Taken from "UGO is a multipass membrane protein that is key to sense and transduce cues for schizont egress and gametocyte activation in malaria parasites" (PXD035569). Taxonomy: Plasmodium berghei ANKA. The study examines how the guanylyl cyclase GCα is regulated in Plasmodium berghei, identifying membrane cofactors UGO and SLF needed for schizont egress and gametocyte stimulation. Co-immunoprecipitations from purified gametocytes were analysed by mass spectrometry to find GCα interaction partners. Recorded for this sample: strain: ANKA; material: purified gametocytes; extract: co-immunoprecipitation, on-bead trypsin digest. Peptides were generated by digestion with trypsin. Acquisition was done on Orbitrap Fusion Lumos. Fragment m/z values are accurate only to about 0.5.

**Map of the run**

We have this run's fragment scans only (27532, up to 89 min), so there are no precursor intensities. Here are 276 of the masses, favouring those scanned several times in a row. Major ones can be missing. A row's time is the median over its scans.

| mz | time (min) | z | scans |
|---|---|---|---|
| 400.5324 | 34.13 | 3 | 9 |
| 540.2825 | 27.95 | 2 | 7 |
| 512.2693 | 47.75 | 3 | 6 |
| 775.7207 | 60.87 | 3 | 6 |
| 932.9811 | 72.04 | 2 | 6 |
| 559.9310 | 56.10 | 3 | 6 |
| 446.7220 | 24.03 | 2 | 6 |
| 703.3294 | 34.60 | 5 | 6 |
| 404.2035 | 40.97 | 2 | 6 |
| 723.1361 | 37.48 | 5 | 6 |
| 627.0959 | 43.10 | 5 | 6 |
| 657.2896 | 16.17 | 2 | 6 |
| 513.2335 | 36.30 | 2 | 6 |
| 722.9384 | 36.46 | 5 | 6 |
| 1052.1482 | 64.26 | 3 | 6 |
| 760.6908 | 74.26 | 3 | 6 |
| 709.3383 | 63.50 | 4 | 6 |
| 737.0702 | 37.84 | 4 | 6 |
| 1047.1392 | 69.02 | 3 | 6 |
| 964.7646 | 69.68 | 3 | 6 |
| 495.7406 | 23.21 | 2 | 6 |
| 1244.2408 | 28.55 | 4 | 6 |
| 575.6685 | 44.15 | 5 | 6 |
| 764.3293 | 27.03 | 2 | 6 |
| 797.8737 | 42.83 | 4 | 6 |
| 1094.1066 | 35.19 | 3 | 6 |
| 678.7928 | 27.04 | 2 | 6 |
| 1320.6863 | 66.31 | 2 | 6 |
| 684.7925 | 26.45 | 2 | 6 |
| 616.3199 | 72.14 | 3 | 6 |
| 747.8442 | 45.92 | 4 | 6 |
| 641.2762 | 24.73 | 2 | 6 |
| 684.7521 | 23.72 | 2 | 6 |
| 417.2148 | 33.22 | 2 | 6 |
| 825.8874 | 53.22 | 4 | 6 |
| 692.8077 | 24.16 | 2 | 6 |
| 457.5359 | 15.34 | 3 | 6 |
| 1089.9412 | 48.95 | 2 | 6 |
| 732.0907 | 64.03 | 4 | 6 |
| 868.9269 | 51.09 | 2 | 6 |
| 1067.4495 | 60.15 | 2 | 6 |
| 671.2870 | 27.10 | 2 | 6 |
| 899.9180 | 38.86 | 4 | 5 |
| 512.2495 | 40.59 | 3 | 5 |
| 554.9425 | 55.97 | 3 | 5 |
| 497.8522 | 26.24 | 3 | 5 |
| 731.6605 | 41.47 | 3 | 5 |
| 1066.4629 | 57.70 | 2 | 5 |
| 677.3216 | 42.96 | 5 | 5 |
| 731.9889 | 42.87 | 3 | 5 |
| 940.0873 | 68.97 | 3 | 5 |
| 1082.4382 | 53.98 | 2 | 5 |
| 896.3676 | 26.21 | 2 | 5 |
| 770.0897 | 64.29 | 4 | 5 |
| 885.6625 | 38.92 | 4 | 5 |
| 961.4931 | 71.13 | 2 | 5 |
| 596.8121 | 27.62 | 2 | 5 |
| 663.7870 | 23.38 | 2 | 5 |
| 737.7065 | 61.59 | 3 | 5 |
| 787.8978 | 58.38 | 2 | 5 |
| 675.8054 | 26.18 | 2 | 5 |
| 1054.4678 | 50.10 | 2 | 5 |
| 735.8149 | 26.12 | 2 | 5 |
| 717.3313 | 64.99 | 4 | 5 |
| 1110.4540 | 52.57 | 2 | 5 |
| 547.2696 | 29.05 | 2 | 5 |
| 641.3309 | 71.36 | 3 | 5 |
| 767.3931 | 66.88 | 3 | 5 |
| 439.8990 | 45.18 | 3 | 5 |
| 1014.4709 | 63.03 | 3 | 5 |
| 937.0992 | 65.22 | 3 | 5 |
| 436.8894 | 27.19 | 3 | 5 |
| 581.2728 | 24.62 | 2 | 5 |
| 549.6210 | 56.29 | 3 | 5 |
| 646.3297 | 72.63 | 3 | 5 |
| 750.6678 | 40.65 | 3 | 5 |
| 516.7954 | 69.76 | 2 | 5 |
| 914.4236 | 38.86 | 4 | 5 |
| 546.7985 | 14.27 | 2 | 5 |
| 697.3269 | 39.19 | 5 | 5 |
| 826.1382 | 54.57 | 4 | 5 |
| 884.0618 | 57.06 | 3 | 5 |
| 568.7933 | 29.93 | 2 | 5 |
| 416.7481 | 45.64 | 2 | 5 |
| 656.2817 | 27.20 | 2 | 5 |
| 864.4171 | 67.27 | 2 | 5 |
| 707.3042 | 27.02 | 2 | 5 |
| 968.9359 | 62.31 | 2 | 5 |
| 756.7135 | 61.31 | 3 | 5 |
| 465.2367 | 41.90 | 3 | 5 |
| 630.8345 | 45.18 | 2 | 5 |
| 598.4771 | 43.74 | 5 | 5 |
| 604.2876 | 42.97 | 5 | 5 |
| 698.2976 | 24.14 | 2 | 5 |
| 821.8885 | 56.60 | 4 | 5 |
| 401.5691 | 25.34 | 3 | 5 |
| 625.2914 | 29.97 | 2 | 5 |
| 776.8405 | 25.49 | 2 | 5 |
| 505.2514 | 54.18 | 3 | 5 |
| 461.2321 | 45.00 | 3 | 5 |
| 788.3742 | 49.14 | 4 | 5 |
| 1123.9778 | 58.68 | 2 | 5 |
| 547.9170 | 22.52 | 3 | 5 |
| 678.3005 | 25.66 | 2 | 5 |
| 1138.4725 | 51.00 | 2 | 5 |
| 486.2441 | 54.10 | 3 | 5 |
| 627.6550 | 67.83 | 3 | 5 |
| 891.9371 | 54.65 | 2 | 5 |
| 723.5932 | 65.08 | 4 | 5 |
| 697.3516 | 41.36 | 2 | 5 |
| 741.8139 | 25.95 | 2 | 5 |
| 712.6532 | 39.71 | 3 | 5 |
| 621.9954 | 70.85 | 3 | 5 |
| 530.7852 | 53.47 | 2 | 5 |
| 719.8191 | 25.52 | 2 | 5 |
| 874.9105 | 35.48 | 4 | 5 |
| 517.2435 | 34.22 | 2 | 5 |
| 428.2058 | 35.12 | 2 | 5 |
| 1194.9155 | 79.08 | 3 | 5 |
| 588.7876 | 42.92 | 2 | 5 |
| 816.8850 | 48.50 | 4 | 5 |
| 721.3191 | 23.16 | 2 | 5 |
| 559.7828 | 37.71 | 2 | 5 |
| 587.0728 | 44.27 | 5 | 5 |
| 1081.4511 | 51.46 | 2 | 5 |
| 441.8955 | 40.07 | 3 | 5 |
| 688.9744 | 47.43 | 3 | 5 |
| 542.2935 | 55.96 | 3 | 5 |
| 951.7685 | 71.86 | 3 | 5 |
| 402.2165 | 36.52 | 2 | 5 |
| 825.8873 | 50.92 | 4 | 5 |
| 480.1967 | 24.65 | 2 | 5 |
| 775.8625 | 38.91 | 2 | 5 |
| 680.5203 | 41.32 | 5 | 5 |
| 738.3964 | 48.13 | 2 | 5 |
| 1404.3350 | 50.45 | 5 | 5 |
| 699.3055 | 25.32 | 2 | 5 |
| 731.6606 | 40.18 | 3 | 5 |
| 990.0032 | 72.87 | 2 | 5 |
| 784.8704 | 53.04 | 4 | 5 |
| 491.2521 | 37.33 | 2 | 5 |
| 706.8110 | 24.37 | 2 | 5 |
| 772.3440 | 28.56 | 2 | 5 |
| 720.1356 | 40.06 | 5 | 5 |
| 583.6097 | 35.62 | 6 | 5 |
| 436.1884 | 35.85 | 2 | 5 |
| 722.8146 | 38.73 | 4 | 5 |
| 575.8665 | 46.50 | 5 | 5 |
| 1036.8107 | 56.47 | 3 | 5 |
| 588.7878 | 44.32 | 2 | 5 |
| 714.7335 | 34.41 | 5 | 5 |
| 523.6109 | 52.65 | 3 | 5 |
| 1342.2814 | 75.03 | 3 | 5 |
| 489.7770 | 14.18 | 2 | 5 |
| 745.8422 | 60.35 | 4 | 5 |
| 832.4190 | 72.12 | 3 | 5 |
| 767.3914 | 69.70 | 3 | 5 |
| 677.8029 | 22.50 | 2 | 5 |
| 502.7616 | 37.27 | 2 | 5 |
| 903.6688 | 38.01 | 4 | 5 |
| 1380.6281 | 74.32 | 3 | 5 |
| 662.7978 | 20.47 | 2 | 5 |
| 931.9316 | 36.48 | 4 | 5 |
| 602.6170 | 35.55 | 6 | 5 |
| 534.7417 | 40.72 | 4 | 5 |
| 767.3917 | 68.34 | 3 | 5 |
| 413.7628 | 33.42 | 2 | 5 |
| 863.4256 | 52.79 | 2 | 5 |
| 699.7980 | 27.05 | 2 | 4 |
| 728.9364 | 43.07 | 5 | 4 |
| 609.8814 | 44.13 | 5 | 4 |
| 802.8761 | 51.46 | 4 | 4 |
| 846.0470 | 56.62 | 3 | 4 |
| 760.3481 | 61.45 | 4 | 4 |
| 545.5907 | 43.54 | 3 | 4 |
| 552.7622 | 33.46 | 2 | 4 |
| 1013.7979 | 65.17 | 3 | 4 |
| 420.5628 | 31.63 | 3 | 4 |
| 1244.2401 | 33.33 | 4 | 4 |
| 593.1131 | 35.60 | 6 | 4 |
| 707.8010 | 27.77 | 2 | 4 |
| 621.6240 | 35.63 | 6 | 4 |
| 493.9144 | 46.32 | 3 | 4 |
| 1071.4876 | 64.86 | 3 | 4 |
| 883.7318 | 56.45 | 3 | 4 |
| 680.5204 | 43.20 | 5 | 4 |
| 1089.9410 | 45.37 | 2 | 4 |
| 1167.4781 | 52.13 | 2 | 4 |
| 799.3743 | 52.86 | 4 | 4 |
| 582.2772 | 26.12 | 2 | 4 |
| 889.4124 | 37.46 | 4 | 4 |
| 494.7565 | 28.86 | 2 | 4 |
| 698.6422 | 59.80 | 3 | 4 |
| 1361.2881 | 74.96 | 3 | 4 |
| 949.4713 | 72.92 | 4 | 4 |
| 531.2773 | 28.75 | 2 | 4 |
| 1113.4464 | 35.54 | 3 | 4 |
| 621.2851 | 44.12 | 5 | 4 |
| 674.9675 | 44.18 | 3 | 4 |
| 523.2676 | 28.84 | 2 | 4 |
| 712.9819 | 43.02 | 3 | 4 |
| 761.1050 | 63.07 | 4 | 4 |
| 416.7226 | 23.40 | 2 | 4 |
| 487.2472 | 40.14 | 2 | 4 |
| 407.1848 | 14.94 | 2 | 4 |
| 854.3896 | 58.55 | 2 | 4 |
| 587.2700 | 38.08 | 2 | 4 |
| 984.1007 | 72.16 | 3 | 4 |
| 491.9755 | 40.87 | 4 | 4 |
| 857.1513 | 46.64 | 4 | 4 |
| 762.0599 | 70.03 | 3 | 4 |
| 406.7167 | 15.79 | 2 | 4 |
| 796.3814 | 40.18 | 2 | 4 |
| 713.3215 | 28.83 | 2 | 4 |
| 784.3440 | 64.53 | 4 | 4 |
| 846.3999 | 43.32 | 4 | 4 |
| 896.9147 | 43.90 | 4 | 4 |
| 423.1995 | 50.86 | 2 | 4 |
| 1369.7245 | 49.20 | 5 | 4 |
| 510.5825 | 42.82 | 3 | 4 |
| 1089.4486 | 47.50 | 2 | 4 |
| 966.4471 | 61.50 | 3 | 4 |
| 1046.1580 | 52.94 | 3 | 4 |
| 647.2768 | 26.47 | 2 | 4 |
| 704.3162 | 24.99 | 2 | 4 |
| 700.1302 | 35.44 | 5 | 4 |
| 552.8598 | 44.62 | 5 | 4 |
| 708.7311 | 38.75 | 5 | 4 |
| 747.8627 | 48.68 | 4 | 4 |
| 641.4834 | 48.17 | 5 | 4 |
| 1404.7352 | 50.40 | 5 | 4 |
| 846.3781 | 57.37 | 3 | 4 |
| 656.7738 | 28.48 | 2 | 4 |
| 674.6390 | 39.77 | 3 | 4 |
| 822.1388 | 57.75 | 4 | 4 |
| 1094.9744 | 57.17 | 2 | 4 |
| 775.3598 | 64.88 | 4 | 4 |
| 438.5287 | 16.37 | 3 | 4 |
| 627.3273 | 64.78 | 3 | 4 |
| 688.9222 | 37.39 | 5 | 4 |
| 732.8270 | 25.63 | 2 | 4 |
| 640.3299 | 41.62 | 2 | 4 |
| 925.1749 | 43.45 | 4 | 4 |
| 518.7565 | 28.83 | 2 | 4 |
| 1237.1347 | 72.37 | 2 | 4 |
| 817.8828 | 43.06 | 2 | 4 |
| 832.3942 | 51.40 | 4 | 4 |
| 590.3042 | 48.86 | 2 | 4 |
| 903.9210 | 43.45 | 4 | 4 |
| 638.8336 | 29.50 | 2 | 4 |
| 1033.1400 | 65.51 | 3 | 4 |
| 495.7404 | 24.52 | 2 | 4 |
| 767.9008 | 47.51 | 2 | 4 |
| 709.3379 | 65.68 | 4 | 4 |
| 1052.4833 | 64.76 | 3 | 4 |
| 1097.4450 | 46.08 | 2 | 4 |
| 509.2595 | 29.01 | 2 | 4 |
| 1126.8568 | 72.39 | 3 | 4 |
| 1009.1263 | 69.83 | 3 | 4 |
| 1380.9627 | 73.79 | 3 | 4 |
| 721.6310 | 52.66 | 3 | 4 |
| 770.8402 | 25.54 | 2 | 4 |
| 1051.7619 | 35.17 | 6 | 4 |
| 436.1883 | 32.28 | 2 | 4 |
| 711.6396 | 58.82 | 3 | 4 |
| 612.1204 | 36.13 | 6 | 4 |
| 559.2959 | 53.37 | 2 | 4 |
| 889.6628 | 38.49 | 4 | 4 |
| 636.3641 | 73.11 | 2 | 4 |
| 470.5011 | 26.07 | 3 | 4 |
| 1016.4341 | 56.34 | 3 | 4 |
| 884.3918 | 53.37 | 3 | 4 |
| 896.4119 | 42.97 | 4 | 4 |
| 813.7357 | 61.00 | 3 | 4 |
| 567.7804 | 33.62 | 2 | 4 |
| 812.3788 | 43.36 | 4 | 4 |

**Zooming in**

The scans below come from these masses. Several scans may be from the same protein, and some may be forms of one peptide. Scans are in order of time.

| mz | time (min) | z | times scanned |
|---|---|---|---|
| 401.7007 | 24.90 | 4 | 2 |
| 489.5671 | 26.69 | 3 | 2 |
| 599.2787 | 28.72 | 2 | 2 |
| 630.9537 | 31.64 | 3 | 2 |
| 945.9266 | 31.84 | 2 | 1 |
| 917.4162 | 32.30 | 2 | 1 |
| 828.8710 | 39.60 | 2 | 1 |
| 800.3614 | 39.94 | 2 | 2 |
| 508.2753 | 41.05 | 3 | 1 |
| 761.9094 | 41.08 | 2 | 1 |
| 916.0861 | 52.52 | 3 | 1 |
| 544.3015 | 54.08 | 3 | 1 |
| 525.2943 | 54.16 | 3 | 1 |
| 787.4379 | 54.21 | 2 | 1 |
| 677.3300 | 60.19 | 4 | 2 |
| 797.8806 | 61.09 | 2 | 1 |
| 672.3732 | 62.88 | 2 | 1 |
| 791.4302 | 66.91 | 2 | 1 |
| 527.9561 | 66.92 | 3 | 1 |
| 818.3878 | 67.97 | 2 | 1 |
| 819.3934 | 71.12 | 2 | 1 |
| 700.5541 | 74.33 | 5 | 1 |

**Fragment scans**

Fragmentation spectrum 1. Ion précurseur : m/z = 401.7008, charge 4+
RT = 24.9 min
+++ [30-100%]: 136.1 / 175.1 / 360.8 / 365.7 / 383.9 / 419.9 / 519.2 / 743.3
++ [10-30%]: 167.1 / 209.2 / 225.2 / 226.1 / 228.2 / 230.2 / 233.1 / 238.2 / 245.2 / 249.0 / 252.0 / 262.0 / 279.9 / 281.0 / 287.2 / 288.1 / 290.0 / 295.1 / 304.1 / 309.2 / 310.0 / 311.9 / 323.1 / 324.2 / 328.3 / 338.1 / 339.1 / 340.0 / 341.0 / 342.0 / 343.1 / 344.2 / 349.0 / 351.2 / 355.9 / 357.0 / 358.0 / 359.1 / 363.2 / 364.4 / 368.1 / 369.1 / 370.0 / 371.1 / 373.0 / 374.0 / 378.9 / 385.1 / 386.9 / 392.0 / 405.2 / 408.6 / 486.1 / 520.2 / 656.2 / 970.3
Call: IYNKDNLSHNTER
Posterior probability: 0.98
Other candidates: none in contention
Protein: Glideosome-associated connector (PBANKA_1137800, A0A509APX7)
What each peak is:
136.1	immonium Y
175.1	y1
304.1	y2
365.7	b6-H2O 2+
405.2	y3
486.1	y8 2+
519.2	y4
520.2	y4 iso1
656.2	y5
743.3	y6

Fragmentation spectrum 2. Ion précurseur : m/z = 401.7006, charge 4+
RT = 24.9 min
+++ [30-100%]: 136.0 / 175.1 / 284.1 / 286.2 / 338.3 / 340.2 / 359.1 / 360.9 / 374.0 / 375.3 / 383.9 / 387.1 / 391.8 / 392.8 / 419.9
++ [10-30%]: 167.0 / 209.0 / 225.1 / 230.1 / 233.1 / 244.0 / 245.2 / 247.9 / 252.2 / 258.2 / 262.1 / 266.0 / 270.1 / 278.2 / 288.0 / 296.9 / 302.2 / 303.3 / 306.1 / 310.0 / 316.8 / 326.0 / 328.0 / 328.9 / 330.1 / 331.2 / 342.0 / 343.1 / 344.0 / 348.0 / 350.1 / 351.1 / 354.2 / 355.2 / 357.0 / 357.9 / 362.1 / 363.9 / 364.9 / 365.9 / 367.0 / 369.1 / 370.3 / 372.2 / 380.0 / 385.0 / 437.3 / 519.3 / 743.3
Call: IYNKDNLSHNTER
Posterior probability: 0.90
Other candidates: none in contention
Protein: Glideosome-associated connector (PBANKA_1137800, A0A509APX7)
What each peak is:
136.0	immonium Y
175.1	y1
286.2	y7 3+ or y2-H2O
372.2	y6 2+
519.3	y4 or b4
743.3	y6

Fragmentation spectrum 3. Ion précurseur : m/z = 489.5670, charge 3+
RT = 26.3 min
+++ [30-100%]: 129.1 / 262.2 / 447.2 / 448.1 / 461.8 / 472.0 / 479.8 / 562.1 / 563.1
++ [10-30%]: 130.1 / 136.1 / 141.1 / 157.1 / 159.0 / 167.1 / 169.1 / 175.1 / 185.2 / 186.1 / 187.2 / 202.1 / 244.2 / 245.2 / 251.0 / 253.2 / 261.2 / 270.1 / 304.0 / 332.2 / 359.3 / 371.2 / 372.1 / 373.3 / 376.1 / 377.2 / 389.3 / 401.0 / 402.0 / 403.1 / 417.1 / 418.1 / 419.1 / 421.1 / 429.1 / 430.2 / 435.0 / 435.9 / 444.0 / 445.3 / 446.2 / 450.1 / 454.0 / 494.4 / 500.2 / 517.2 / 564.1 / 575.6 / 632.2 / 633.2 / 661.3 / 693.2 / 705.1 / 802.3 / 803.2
Call: SNDYK[Carbamidomethyl]GLDQQNK
Posterior probability: 0.70
Other candidates: none in contention
Protein: Plasmodium RESA N-terminal domain-containing protein (PBANKA_1229000, A0A509AMG6), if the peptide is right
What each peak is:
129.1	y1-H2O
136.1	immonium Y
202.1	b2
261.2	y2
389.3	y3
418.1	b7 2+
479.8	b4
494.4	y8 2+
517.2	y4
575.6	y9 2+
632.2	y5
802.3	y7
803.2	y7 iso1

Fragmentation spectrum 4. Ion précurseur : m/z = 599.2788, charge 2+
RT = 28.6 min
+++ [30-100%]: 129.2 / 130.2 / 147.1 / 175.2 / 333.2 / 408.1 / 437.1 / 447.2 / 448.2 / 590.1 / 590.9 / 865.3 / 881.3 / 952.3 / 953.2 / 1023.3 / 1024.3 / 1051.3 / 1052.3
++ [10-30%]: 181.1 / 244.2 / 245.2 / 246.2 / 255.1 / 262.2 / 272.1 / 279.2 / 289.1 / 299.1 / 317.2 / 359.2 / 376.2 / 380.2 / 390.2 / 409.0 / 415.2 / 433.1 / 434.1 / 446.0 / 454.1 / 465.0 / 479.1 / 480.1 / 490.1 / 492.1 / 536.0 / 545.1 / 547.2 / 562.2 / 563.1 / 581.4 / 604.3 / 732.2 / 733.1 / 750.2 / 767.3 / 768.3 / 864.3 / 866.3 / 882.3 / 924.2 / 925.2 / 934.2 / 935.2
Call: QTRYSNN[Deamidated]ADK
Posterior probability: 0.55
Other candidates: QTRYSN[Deamidated]NADK, 0.40
The doubt is over which residue is modified.
Protein: Sporozoite and liver stage asparagine-rich protein (PBANKA_0902100, A0A509AJ98)
What each peak is (best match):
129.2	y1-H2O
147.1	y1
262.2	y2
333.2	y3
562.2	y5
590.1	prec-H2O 2+
750.2	b6
865.3	b7
866.3	b7 iso1
1051.3	b9
1052.3	b9 iso1

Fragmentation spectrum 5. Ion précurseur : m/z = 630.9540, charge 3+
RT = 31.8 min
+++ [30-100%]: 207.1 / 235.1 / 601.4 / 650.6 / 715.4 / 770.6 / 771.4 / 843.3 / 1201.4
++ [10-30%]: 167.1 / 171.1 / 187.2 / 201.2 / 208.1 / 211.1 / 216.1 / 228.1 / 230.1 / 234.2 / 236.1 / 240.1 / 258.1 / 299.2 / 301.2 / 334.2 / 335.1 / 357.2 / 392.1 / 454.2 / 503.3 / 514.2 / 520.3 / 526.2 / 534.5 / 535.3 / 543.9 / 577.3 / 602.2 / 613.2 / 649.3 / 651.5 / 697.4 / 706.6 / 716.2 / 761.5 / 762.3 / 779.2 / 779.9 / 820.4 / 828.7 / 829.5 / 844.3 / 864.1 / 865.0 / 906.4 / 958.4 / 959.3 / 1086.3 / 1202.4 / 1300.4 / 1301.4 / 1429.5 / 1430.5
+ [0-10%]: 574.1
Call: YAVQEVDQDH[Carbamidomethyl]EQGTSK
Posterior probability: 0.55
Other candidates: YAVQEVDQDHE[Carbamidomethyl]QGTSK, 0.15
The doubt is over which residue is modified.
Protein: Plasmodium RESA N-terminal domain-containing protein (PBANKA_1229000, A0A509AMG6), if the peptide is right
What each peak is (best match):
207.1	a2
216.1	y2-H2O
234.2	y2
235.1	b2
334.2	b3
335.1	y3
392.1	y4
520.3	y5
543.9	y9 2+
601.4	y10 2+
649.3	y6
650.6	y11 2+
715.4	y12 2+
779.2	y13 2+ or b13 2+
829.5	b14 2+
843.3	y7
844.3	y7 iso1
958.4	y8
959.3	y8 iso1
1201.4	y10
1202.4	y10 iso1
1300.4	y11
1301.4	y11 iso1
1429.5	y12
1430.5	y12 iso1

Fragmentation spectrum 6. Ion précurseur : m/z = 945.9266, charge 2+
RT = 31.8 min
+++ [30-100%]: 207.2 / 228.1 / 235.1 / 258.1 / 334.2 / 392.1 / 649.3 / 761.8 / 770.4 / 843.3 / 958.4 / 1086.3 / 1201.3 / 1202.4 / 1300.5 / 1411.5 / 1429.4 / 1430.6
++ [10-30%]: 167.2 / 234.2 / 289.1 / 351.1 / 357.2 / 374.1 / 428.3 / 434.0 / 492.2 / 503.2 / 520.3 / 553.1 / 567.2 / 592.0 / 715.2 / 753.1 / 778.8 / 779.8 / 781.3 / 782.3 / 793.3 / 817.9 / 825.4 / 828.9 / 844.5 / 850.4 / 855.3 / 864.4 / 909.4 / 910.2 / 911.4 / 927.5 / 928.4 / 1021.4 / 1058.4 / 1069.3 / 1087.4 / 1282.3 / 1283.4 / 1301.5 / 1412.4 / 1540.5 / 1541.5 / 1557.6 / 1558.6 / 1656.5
Call: YAVQEVDQDH[Carbamidomethyl]EQGTSK
Posterior probability: 0.70
Other candidates: none in contention
Protein: Plasmodium RESA N-terminal domain-containing protein (PBANKA_1229000, A0A509AMG6), if the peptide is right
What each peak is:
207.2	a2
234.2	y2
235.1	b2
334.2	b3
374.1	y4-H2O
392.1	y4
434.0	a4
503.2	y5-NH3
520.3	y5
649.3	y6
715.2	y12 2+
825.4	y7-H2O
828.9	y14 2+
843.3	y7
844.5	y7 iso1
958.4	y8
1069.3	y9-NH3
1086.3	y9
1087.4	y9 iso1
1201.3	y10
1202.4	y10 iso1
1283.4	y11-NH3
1300.5	y11
1301.5	y11 iso1
1429.4	y12
1430.6	y12 iso1
1540.5	y13-NH3
1541.5	y13-NH3 iso1
1557.6	y13
1558.6	y13 iso1
1656.5	y14

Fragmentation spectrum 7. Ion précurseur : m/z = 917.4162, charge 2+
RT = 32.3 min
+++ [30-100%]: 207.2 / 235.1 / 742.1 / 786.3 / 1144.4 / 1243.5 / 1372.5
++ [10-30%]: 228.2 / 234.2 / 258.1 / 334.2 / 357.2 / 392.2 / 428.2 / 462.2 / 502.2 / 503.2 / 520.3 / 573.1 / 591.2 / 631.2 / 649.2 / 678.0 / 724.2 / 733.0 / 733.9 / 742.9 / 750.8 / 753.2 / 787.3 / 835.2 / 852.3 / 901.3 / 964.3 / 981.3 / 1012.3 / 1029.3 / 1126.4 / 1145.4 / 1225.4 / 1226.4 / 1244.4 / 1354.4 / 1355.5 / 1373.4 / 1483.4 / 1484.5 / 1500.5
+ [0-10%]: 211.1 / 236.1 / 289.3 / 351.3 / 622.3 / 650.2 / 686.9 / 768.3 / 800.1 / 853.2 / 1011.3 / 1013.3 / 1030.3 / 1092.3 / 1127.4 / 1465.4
Call: YAVQEVDQDHEQGTSK
Posterior probability: 0.99
Other candidates: none in contention
Protein: Plasmodium RESA N-terminal domain-containing protein (PBANKA_1229000, A0A509AMG6)
What each peak is:
207.2	a2
234.2	y2
235.1	b2
334.2	b3
392.2	y4
462.2	b4
502.2	y5-H2O
503.2	y5-NH3
520.3	y5
573.1	b5-H2O or y10 2+
591.2	b5
622.3	y11 2+
631.2	y6-H2O
649.2	y6
650.2	y6 iso1
686.9	y12 2+
768.3	y7-H2O
786.3	y7
901.3	y8
1011.3	y9-H2O
1012.3	y9-NH3
1013.3	y9-NH3 iso1
1029.3	y9
1126.4	y10-H2O
1127.4	y10-H2O iso1
1144.4	y10
1145.4	y10 iso1
1225.4	y11-H2O
1226.4	y11-NH3
1243.5	y11
1244.4	y11 iso1
1372.5	y12
1373.4	y12 iso1
1500.5	y13

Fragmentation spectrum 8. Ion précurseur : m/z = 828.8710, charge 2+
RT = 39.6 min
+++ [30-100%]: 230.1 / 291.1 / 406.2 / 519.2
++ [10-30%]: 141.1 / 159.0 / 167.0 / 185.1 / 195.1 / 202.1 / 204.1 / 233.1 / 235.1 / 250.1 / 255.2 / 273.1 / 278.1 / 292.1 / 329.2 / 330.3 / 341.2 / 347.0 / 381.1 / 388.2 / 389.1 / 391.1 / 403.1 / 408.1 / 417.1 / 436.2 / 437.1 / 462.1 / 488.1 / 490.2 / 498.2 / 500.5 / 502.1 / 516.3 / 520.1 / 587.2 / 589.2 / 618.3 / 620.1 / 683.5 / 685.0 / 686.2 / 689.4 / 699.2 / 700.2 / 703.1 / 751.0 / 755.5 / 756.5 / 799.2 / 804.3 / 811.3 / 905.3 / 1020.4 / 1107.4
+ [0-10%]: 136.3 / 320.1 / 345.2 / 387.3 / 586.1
Call: not identified

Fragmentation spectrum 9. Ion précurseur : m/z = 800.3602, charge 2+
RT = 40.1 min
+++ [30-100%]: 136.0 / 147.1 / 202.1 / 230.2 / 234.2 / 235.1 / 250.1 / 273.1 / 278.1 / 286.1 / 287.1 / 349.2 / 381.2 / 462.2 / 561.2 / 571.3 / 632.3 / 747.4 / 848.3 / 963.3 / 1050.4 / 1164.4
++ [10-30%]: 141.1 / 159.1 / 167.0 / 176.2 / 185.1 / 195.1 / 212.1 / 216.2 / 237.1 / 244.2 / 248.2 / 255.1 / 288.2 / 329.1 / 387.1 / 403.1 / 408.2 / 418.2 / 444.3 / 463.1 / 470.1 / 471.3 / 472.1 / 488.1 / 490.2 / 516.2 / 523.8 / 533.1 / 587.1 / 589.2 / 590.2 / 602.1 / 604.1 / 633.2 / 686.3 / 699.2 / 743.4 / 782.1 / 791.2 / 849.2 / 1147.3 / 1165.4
Call: ASNYNSDTDAVIDSK
Posterior probability: 0.99
Other candidates: none in contention
Protein: Plasmodium RESA N-terminal domain-containing protein (PBANKA_1229000, A0A509AMG6)
What each peak is:
136.0	immonium Y
141.1	b2-H2O
147.1	y1
159.1	b2
216.2	y2-H2O
234.2	y2
255.1	b3-H2O
273.1	b3
349.2	y3
408.2	a4
418.2	b4-H2O
444.3	y4-H2O
462.2	y4
463.1	y4 iso1
533.1	b5-NH3
561.2	y5
632.3	y6
633.2	y6 iso1
747.4	y7
791.2	prec-H2O 2+
848.3	y8
963.3	y9
1050.4	y10
1164.4	y11
1165.4	y11 iso1

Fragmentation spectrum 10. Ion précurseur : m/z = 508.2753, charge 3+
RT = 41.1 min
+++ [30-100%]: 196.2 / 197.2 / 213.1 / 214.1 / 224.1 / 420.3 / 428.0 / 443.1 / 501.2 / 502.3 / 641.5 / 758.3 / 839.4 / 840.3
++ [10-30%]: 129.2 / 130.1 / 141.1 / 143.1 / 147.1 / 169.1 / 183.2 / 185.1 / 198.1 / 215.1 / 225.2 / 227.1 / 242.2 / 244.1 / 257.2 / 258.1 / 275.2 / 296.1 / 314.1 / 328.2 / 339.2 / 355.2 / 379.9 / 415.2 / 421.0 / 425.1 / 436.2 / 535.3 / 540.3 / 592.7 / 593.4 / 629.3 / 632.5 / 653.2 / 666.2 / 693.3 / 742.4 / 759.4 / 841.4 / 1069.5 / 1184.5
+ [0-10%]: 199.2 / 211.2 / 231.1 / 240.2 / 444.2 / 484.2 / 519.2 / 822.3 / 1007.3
Call: QLPDTEPLKPEQK
Posterior probability: 0.99
Other candidates: none in contention
Protein: Plasmodium RESA N-terminal domain-containing protein (PBANKA_1229000, A0A509AMG6)
What each peak is:
147.1	y1
214.1	a2
224.1	b2-H2O
242.2	b2
257.2	y2-H2O
258.1	y2-NH3
275.2	y2
339.2	b3
420.3	y7 2+
428.0	y11 3+
436.2	b4-H2O
484.2	y4-NH3
501.2	y4
502.3	y4 iso1
535.3	y9 2+
592.7	y10 2+
629.3	y5
632.5	y11-H2O 2+
641.5	y11 2+
742.4	y6
839.4	y7
840.3	y7 iso1
1069.5	y9
1184.5	y10

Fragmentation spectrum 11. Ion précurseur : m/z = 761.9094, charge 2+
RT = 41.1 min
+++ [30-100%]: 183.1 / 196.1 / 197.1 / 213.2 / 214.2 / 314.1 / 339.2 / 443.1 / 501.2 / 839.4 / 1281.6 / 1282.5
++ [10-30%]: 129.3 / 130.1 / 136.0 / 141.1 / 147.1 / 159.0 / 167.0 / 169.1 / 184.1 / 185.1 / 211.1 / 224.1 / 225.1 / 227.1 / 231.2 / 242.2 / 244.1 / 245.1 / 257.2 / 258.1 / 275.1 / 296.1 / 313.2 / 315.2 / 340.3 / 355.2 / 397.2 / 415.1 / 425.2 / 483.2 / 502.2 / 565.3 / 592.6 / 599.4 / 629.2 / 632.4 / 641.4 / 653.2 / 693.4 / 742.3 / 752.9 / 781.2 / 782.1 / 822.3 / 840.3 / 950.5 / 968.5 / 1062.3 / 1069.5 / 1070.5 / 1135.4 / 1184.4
Same neutral mass as scan 10, in a different charge state and at about the same time. The peaks in common include that scan's y2, y4, y5, y6, y7, y9, y10 and y11 2+.
Call: QLPDTEPLKPEQK
Posterior probability: 0.99
Other candidates: none in contention
Protein: Plasmodium RESA N-terminal domain-containing protein (PBANKA_1229000, A0A509AMG6)
What each peak is:
147.1	y1
214.2	a2
224.1	b2-H2O
242.2	b2
257.2	y2-H2O
275.1	y2
339.2	b3
483.2	y4-H2O
501.2	y4
502.2	y4 iso1
629.2	y5
641.4	y11 2+
742.3	y6
752.9	prec-H2O 2+
781.2	b7
782.1	b7 iso1
839.4	y7
840.3	y7 iso1
950.5	y8-H2O
968.5	y8
1069.5	y9
1070.5	y9 iso1
1184.4	y10
1281.6	y11
1282.5	y11 iso1

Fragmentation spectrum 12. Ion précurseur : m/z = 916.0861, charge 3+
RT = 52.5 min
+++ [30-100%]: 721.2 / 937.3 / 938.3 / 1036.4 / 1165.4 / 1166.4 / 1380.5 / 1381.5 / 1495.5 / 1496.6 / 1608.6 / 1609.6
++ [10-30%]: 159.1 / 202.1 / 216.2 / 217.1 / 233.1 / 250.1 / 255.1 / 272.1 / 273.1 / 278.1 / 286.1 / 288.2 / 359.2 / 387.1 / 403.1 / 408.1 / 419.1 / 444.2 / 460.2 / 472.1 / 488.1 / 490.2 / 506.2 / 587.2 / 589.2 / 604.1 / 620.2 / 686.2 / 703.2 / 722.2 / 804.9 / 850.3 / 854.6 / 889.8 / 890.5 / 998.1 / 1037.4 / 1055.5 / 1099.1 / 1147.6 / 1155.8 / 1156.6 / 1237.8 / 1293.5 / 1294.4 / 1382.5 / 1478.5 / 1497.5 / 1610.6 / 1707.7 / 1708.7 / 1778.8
Relative to scan 9, the neutral mass is about 1146.53 Da heavier. Recurring here: that scan's b2. Shifted by that mass: that scan's y1 to 1293.5 (y11 here), y2 to 1380.5 (y12 here), y3 to 1495.5 (y13 here), y4 to 1608.6 (y14 here), y5 to 1707.7 (y15 here).
Call: ASNYNSDTDAVIDSKEVSETNFSPR
Posterior probability: 0.99
Other candidates: none in contention
Protein: Plasmodium RESA N-terminal domain-containing protein (PBANKA_1229000, A0A509AMG6)
What each peak is:
159.1	b2
272.1	y2
359.2	y3
419.1	b4-NH3
488.1	y4-H2O
506.2	y4
620.2	y5
703.2	y6-H2O
721.2	y6
722.2	y6 iso1
804.9	y14 2+
850.3	y7
854.6	y15 2+
889.8	y16 2+
937.3	y8
938.3	y8 iso1
998.1	y18 2+
1036.4	y9
1037.4	y9 iso1
1055.5	y19 2+
1099.1	y20 2+
1155.8	y21 2+
1165.4	y10
1166.4	y10 iso1
1237.8	y22 2+ or b23 2+
1293.5	y11
1380.5	y12
1381.5	y12 iso1
1495.5	y13
1496.6	y13 iso1
1608.6	y14
1609.6	y14 iso1
1707.7	y15
1708.7	y15 iso1
1778.8	y16

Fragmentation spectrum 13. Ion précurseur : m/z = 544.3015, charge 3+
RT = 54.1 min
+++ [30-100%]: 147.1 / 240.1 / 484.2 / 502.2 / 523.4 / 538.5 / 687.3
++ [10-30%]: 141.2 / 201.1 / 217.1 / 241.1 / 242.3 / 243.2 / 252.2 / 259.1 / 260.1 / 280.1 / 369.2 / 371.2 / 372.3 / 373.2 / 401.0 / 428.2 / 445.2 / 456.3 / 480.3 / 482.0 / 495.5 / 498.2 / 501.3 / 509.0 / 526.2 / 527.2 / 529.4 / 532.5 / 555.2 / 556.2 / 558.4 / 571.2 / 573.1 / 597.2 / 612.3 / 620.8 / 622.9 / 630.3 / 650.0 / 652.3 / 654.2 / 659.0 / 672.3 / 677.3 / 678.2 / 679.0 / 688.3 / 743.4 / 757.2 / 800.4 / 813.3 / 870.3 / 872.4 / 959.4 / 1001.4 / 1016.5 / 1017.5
Call: unknown

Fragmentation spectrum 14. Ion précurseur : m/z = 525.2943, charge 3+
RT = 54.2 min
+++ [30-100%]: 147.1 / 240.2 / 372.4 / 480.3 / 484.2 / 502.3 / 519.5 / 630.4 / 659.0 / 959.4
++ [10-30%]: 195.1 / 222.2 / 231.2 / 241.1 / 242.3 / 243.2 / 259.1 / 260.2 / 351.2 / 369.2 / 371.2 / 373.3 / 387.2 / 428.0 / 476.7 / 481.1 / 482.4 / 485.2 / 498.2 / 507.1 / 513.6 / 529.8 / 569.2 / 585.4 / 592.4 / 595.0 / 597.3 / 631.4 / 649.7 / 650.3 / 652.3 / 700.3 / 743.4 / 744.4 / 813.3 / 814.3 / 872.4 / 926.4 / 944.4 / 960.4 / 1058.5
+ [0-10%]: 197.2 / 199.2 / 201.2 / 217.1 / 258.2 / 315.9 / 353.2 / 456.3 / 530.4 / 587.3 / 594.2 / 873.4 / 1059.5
Call: EKEEVSELKELLK
Posterior probability: 0.99
Other candidates: none in contention
Protein: Plasmodium RESA N-terminal domain-containing protein (PBANKA_1229000, A0A509AMG6)
What each peak is:
147.1	y1
240.2	b2-H2O
258.2	b2
260.2	y2
369.2	b3-H2O
372.4	y6 2+
373.3	y3
387.2	b3
480.3	y8 2+
484.2	y4-H2O
485.2	y4-H2O iso1
498.2	b4-H2O
502.3	y4
519.5	prec-H2O 3+
529.8	y9 2+
587.3	a5
592.4	b10-H2O 2+
594.2	y10 2+
597.3	b5-H2O
630.4	y5
631.4	y5 iso1
659.0	y11 2+
743.4	y6
744.4	y6 iso1
926.4	b8-H2O
944.4	b8
959.4	y8
960.4	y8 iso1

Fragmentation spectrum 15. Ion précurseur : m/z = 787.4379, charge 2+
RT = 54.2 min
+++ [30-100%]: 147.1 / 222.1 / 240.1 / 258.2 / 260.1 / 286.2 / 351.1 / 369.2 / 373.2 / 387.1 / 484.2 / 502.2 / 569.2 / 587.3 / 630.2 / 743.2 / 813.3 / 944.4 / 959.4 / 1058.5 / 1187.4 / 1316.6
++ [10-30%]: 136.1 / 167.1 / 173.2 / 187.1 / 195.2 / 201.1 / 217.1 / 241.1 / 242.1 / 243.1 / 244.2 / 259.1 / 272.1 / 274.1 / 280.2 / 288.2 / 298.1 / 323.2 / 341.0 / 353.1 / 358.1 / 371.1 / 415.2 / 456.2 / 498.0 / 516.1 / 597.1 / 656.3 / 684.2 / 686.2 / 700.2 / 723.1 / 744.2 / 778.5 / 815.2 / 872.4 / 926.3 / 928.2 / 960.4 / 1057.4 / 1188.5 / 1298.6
Same neutral mass as scan 14, at another charge and at about the same time. Recurring here: that scan's b8, y1, y2, y3, y4, y5, y6 and y8.
Call: EKEEVSELKELLK
Posterior probability: 0.99
Other candidates: none in contention
Protein: Plasmodium RESA N-terminal domain-containing protein (PBANKA_1229000, A0A509AMG6)
What each peak is:
147.1	y1
240.1	b2-H2O
243.1	y2-NH3
258.2	b2
260.1	y2
369.2	b3-H2O
373.2	y3
387.1	b3
484.2	y4-H2O
502.2	y4
516.1	b4
597.1	b5-H2O
630.2	y5
684.2	b6-H2O
723.1	y12 2+
743.2	y6
778.5	prec-H2O 2+
813.3	b7-H2O
872.4	y7
926.3	b8-H2O
944.4	b8
959.4	y8
960.4	y8 iso1
1058.5	y9
1187.4	y10
1188.5	y10 iso1
1298.6	y11-H2O
1316.6	y11

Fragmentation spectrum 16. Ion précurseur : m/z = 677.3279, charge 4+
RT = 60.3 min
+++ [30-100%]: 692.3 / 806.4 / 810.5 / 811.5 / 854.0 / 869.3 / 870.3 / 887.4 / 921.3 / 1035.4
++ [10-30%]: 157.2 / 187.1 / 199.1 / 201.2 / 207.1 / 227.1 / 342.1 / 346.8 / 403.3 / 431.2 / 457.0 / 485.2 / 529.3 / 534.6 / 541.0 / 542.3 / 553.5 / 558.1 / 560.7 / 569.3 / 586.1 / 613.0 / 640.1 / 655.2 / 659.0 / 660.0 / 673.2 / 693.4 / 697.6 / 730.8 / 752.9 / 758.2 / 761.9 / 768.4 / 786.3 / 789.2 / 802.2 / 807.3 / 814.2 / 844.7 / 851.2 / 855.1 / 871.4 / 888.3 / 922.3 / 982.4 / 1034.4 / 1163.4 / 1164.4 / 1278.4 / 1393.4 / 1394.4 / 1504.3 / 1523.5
Call: SFLHTSLTISPEDDEIDNPYREK
Posterior probability: 0.99
Other candidates: none in contention
Protein: Plasmodium RESA N-terminal domain-containing protein (PBANKA_1229000, A0A509AMG6)
What each peak is:
346.8	y5 2+
485.2	b4
558.1	a5
586.1	b5
655.2	b6-H2O
673.2	b6
692.3	y5
693.4	y5 iso1
697.6	y11 2+
761.9	y12 2+
768.4	b7-H2O
786.3	b7
806.4	y6
807.3	y6 iso1
810.5	y13 2+
844.7	y14-H2O 2+
854.0	y14 2+ or b22 3+
869.3	b8-H2O
870.3	b8-H2O iso1
887.4	b8
888.3	b8 iso1
921.3	y7
922.3	y7 iso1
982.4	b9-H2O
1034.4	y8
1163.4	y9
1278.4	y10
1393.4	y11
1394.4	y11 iso1

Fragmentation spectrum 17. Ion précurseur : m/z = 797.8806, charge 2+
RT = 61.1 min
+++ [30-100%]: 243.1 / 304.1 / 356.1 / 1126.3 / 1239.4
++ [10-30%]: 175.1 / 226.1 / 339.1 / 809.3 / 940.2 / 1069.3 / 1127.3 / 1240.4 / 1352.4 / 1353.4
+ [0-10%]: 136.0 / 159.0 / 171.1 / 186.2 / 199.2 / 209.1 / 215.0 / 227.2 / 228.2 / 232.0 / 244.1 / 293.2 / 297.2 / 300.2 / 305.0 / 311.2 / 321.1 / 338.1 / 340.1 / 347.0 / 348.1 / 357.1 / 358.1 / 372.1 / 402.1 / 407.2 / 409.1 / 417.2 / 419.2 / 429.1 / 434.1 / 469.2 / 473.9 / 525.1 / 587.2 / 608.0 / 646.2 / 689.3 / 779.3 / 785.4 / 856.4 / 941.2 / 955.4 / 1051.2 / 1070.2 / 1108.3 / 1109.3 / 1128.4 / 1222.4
Call: NQLIGEMYNIDER
Posterior probability: 0.99
Other candidates: none in contention
Protein: Plasmodium RESA N-terminal domain-containing protein (PBANKA_1229000, A0A509AMG6)
What each peak is:
136.0	immonium Y
175.1	y1
215.0	a2
226.1	b2-NH3
243.1	b2
304.1	y2
338.1	b3-H2O
339.1	b3-NH3
356.1	b3
357.1	b3 iso1
402.1	y3-NH3
419.2	y3
469.2	b4
646.2	y5
809.3	y6
940.2	y7
941.2	y7 iso1
1069.3	y8
1070.2	y8 iso1
1108.3	y9-H2O
1109.3	y9-NH3
1126.3	y9
1127.3	y9 iso1
1222.4	y10-NH3
1239.4	y10
1240.4	y10 iso1
1352.4	y11
1353.4	y11 iso1

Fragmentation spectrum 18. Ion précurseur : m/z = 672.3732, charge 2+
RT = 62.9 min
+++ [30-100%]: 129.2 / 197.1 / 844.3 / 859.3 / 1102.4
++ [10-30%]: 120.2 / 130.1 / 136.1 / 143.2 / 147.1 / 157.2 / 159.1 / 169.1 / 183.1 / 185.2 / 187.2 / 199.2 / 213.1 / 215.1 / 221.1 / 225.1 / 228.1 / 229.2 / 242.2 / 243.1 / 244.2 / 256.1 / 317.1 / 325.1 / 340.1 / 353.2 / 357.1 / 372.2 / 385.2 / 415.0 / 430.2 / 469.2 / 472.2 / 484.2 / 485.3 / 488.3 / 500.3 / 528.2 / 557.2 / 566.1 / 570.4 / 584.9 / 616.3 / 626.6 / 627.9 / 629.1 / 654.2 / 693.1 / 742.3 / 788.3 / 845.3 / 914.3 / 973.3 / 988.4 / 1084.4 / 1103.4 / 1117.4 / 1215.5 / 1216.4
Call: KIEEPMWLGLK
Posterior probability: 0.99
Other candidates: none in contention
Protein: Plasmodium RESA N-terminal domain-containing protein (PBANKA_1229000, A0A509AMG6)
What each peak is:
147.1	y1
159.1	immonium W
225.1	b2-NH3
242.2	b2
317.1	y3
353.2	b3-H2O
430.2	y4
472.2	a4
500.3	b4
616.3	y5
844.3	y7
845.3	y7 iso1
914.3	b7
973.3	y8
1084.4	b9
1102.4	y9
1103.4	y9 iso1
1215.5	y10
1216.4	y10 iso1

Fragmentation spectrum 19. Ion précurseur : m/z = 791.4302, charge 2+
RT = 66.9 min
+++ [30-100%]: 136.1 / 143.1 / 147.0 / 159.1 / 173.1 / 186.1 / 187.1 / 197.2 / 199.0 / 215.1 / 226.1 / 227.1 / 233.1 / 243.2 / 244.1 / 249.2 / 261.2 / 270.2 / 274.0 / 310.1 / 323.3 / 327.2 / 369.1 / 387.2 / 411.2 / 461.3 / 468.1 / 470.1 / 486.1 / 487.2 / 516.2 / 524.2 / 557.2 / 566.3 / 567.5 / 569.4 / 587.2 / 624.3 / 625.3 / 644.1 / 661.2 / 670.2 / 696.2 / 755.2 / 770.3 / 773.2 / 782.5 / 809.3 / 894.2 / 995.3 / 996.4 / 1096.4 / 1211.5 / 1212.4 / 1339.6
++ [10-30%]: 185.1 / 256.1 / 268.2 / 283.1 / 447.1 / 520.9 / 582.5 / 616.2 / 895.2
Call: EIKDTWLATLTYK
Posterior probability: 0.99
Other candidates: none in contention
Protein: Plasmodium RESA N-terminal domain-containing protein (PBANKA_1229000, A0A509AMG6)
What each peak is:
136.1	immonium Y
147.0	y1
159.1	immonium W
215.1	a2
310.1	y2
411.2	y3
468.1	b4-H2O
486.1	b4
524.2	y4
587.2	b5
625.3	y5
670.2	y11 2+
696.2	y6
773.2	b6
782.5	prec-H2O 2+
809.3	y7
995.3	y8
996.4	y8 iso1
1096.4	y9
1211.5	y10
1212.4	y10 iso1
1339.6	y11

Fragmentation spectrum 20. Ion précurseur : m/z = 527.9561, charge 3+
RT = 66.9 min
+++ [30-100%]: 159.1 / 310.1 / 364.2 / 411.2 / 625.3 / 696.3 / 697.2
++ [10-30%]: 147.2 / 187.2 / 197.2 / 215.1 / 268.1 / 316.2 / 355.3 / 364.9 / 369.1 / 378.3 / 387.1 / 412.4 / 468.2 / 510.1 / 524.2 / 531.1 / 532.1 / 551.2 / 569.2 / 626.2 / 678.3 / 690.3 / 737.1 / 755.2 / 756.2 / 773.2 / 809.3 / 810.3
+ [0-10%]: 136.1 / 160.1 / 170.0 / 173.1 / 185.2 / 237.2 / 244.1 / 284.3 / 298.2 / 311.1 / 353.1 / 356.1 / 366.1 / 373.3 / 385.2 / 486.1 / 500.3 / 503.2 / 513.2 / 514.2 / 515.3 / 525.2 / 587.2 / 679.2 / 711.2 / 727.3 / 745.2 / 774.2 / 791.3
Same neutral mass as scan 19, at another charge and at about the same time. Shared peaks include that scan's b6, y1, y2, y3, y4, y5, y6 and y7.
Call: EIKDTWLATLTYK
Posterior probability: 0.99
Other candidates: none in contention
Protein: Plasmodium RESA N-terminal domain-containing protein (PBANKA_1229000, A0A509AMG6)
What each peak is:
136.1	immonium Y
147.2	y1
159.1	immonium W
215.1	a2
310.1	y2
353.1	b3-H2O
378.3	b6-H2O 2+
387.1	b6 2+
411.2	y3
412.4	y3 iso1
468.2	b4-H2O
486.1	b4
524.2	y4
525.2	y4 iso1
569.2	b5-H2O
587.2	b5
625.3	y5
626.2	y5 iso1
696.3	y6
697.2	y6 iso1
773.2	b6
774.2	b6 iso1
809.3	y7
810.3	y7 iso1

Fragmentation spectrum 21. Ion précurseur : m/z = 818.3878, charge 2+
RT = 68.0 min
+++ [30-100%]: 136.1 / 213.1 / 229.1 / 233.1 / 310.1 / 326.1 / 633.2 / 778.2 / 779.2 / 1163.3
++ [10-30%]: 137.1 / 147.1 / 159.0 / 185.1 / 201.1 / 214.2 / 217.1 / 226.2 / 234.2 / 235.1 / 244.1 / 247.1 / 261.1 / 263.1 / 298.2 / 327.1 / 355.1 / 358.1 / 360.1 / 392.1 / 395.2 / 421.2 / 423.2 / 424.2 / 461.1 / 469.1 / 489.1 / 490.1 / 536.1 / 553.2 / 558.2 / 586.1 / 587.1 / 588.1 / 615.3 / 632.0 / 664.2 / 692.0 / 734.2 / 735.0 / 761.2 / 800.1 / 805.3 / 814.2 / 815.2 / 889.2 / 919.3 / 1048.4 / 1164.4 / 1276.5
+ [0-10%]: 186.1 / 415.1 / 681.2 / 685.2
Call: IDMLDENATPDVFR
Posterior probability: 0.99
Other candidates: none in contention
Protein: Plasmodium RESA N-terminal domain-containing protein (PBANKA_1229000, A0A509AMG6)
What each peak is:
201.1	a2
229.1	b2
360.1	b3
421.2	y3
536.1	y4
615.3	y5-H2O
633.2	y5
734.2	y6
805.3	y7
814.2	b7-NH3
919.3	y8
1048.4	y9
1163.3	y10
1164.4	y10 iso1
1276.5	y11

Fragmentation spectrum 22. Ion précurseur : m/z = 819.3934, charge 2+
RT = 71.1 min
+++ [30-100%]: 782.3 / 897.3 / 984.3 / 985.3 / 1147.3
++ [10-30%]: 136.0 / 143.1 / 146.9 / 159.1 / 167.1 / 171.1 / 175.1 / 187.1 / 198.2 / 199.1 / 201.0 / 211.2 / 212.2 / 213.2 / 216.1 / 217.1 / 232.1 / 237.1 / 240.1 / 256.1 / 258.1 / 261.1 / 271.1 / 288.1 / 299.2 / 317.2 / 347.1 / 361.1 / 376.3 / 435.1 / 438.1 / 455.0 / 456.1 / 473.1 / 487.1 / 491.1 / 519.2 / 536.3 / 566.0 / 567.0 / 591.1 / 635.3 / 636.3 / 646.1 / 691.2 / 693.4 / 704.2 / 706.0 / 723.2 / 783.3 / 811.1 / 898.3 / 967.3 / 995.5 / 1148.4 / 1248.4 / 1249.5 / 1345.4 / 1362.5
Call: SSTNTYSN[Deamidated]FVTFIR
Posterior probability: 0.95
Other candidates: none in contention
Protein: Plasmodium RESA N-terminal domain-containing protein (PBANKA_1229000, A0A509AMG6)
What each peak is:
136.0	immonium Y
146.9	a2
175.1	y1 or b2
288.1	y2
435.1	y3
473.1	b5-H2O
491.1	b5
536.3	y4
635.3	y5
636.3	y5 iso1
782.3	y6
783.3	y6 iso1
897.3	y7
898.3	y7 iso1
967.3	y8-NH3
984.3	y8
985.3	y8 iso1
1147.3	y9
1148.4	y9 iso1
1248.4	y10
1249.5	y10 iso1
1362.5	y11

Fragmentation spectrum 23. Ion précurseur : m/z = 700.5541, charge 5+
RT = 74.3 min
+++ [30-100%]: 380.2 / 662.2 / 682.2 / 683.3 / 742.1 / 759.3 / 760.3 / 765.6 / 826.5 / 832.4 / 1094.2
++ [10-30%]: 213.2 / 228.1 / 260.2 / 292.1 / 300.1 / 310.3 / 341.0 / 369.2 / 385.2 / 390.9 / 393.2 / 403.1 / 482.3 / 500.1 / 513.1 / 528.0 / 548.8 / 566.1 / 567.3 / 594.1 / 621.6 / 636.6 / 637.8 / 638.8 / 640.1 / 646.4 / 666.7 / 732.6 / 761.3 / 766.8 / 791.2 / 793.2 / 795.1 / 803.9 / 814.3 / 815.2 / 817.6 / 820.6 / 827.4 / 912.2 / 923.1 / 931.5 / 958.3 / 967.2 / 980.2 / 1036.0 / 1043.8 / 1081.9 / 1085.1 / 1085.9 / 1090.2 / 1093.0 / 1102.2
Call: YKQESYDQNILHNPDIQHALSMIPSDSIIK via the M+1 peak
Posterior probability: 0.99
Other candidates: none in contention
Protein: Plasmodium RESA N-terminal domain-containing protein (PBANKA_1229000, A0A509AMG6)
What each peak is:
260.2	y2
292.1	b2
380.2	y7 2+
403.1	b3-NH3
637.8	y12 2+
662.2	y6
742.1	b18 3+
759.3	y7
760.3	y7 iso1
765.6	b19 3+
826.5	y15 2+ or b21-H2O 3+
832.4	b21 3+
980.2	b16 2+
1043.8	b17 2+

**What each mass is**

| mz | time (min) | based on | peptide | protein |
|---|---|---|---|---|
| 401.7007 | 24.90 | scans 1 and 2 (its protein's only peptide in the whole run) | IYNKDNLSHNTER | Glideosome-associated connector (A0A509APX7) (rests on one peptide) |
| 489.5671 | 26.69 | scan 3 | SNDYK[Carbamidomethyl]GLDQQNK (uncertain) | Plasmodium RESA N-terminal domain-containing protein (A0A509AMG6), if the peptide is right |
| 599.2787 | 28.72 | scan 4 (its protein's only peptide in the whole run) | QTRYSNN[Deamidated]ADK (site uncertain) | Sporozoite and liver stage asparagine-rich protein (A0A509AJ98) (rests on one peptide) |
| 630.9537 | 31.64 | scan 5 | YAVQEVDQDH[Carbamidomethyl]EQGTSK (uncertain) | Plasmodium RESA N-terminal domain-containing protein (A0A509AMG6), if the peptide is right |
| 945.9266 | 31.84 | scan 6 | YAVQEVDQDH[Carbamidomethyl]EQGTSK (uncertain) | Plasmodium RESA N-terminal domain-containing protein (A0A509AMG6), if the peptide is right |
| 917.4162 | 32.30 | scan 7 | YAVQEVDQDHEQGTSK | Plasmodium RESA N-terminal domain-containing protein (A0A509AMG6) |
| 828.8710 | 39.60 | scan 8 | unknown | - |
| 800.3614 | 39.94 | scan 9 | ASNYNSDTDAVIDSK | Plasmodium RESA N-terminal domain-containing protein (A0A509AMG6) |
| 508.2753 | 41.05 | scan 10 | QLPDTEPLKPEQK | Plasmodium RESA N-terminal domain-containing protein (A0A509AMG6) |
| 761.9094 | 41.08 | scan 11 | QLPDTEPLKPEQK | Plasmodium RESA N-terminal domain-containing protein (A0A509AMG6) |
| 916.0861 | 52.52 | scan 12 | ASNYNSDTDAVIDSKEVSETNFSPR | Plasmodium RESA N-terminal domain-containing protein (A0A509AMG6) |
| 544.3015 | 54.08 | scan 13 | unknown | - |
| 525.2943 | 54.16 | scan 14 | EKEEVSELKELLK | Plasmodium RESA N-terminal domain-containing protein (A0A509AMG6) |
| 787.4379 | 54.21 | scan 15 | EKEEVSELKELLK | Plasmodium RESA N-terminal domain-containing protein (A0A509AMG6) |
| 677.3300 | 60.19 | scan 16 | SFLHTSLTISPEDDEIDNPYREK | Plasmodium RESA N-terminal domain-containing protein (A0A509AMG6) |
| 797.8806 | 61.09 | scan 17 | NQLIGEMYNIDER | Plasmodium RESA N-terminal domain-containing protein (A0A509AMG6) |
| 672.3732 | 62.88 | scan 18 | KIEEPMWLGLK | Plasmodium RESA N-terminal domain-containing protein (A0A509AMG6) |
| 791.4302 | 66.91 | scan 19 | EIKDTWLATLTYK | Plasmodium RESA N-terminal domain-containing protein (A0A509AMG6) |
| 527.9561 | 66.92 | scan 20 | EIKDTWLATLTYK | Plasmodium RESA N-terminal domain-containing protein (A0A509AMG6) |
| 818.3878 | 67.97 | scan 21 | IDMLDENATPDVFR | Plasmodium RESA N-terminal domain-containing protein (A0A509AMG6) |
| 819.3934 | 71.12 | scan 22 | SSTNTYSN[Deamidated]FVTFIR | Plasmodium RESA N-terminal domain-containing protein (A0A509AMG6) |
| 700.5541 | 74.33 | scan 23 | YKQESYDQNILHNPDIQHALSMIPSDSIIK via the M+1 peak | Plasmodium RESA N-terminal domain-containing protein (A0A509AMG6) |

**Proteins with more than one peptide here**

- Scans 7, 9, 10, 11, 12, 14, 15, 16, 17, 18, 19, 20, 21, 22 and 23: 12 peptides of Plasmodium RESA N-terminal domain-containing protein (PBANKA_1229000, A0A509AMG6). These scans cover residues 205-257, 276-304, 800-823, 966-990, 1008-1021, 1079-1105 and 1117-1129 of its 1139 residues. Scans 3, 5 and 6 may belong here too.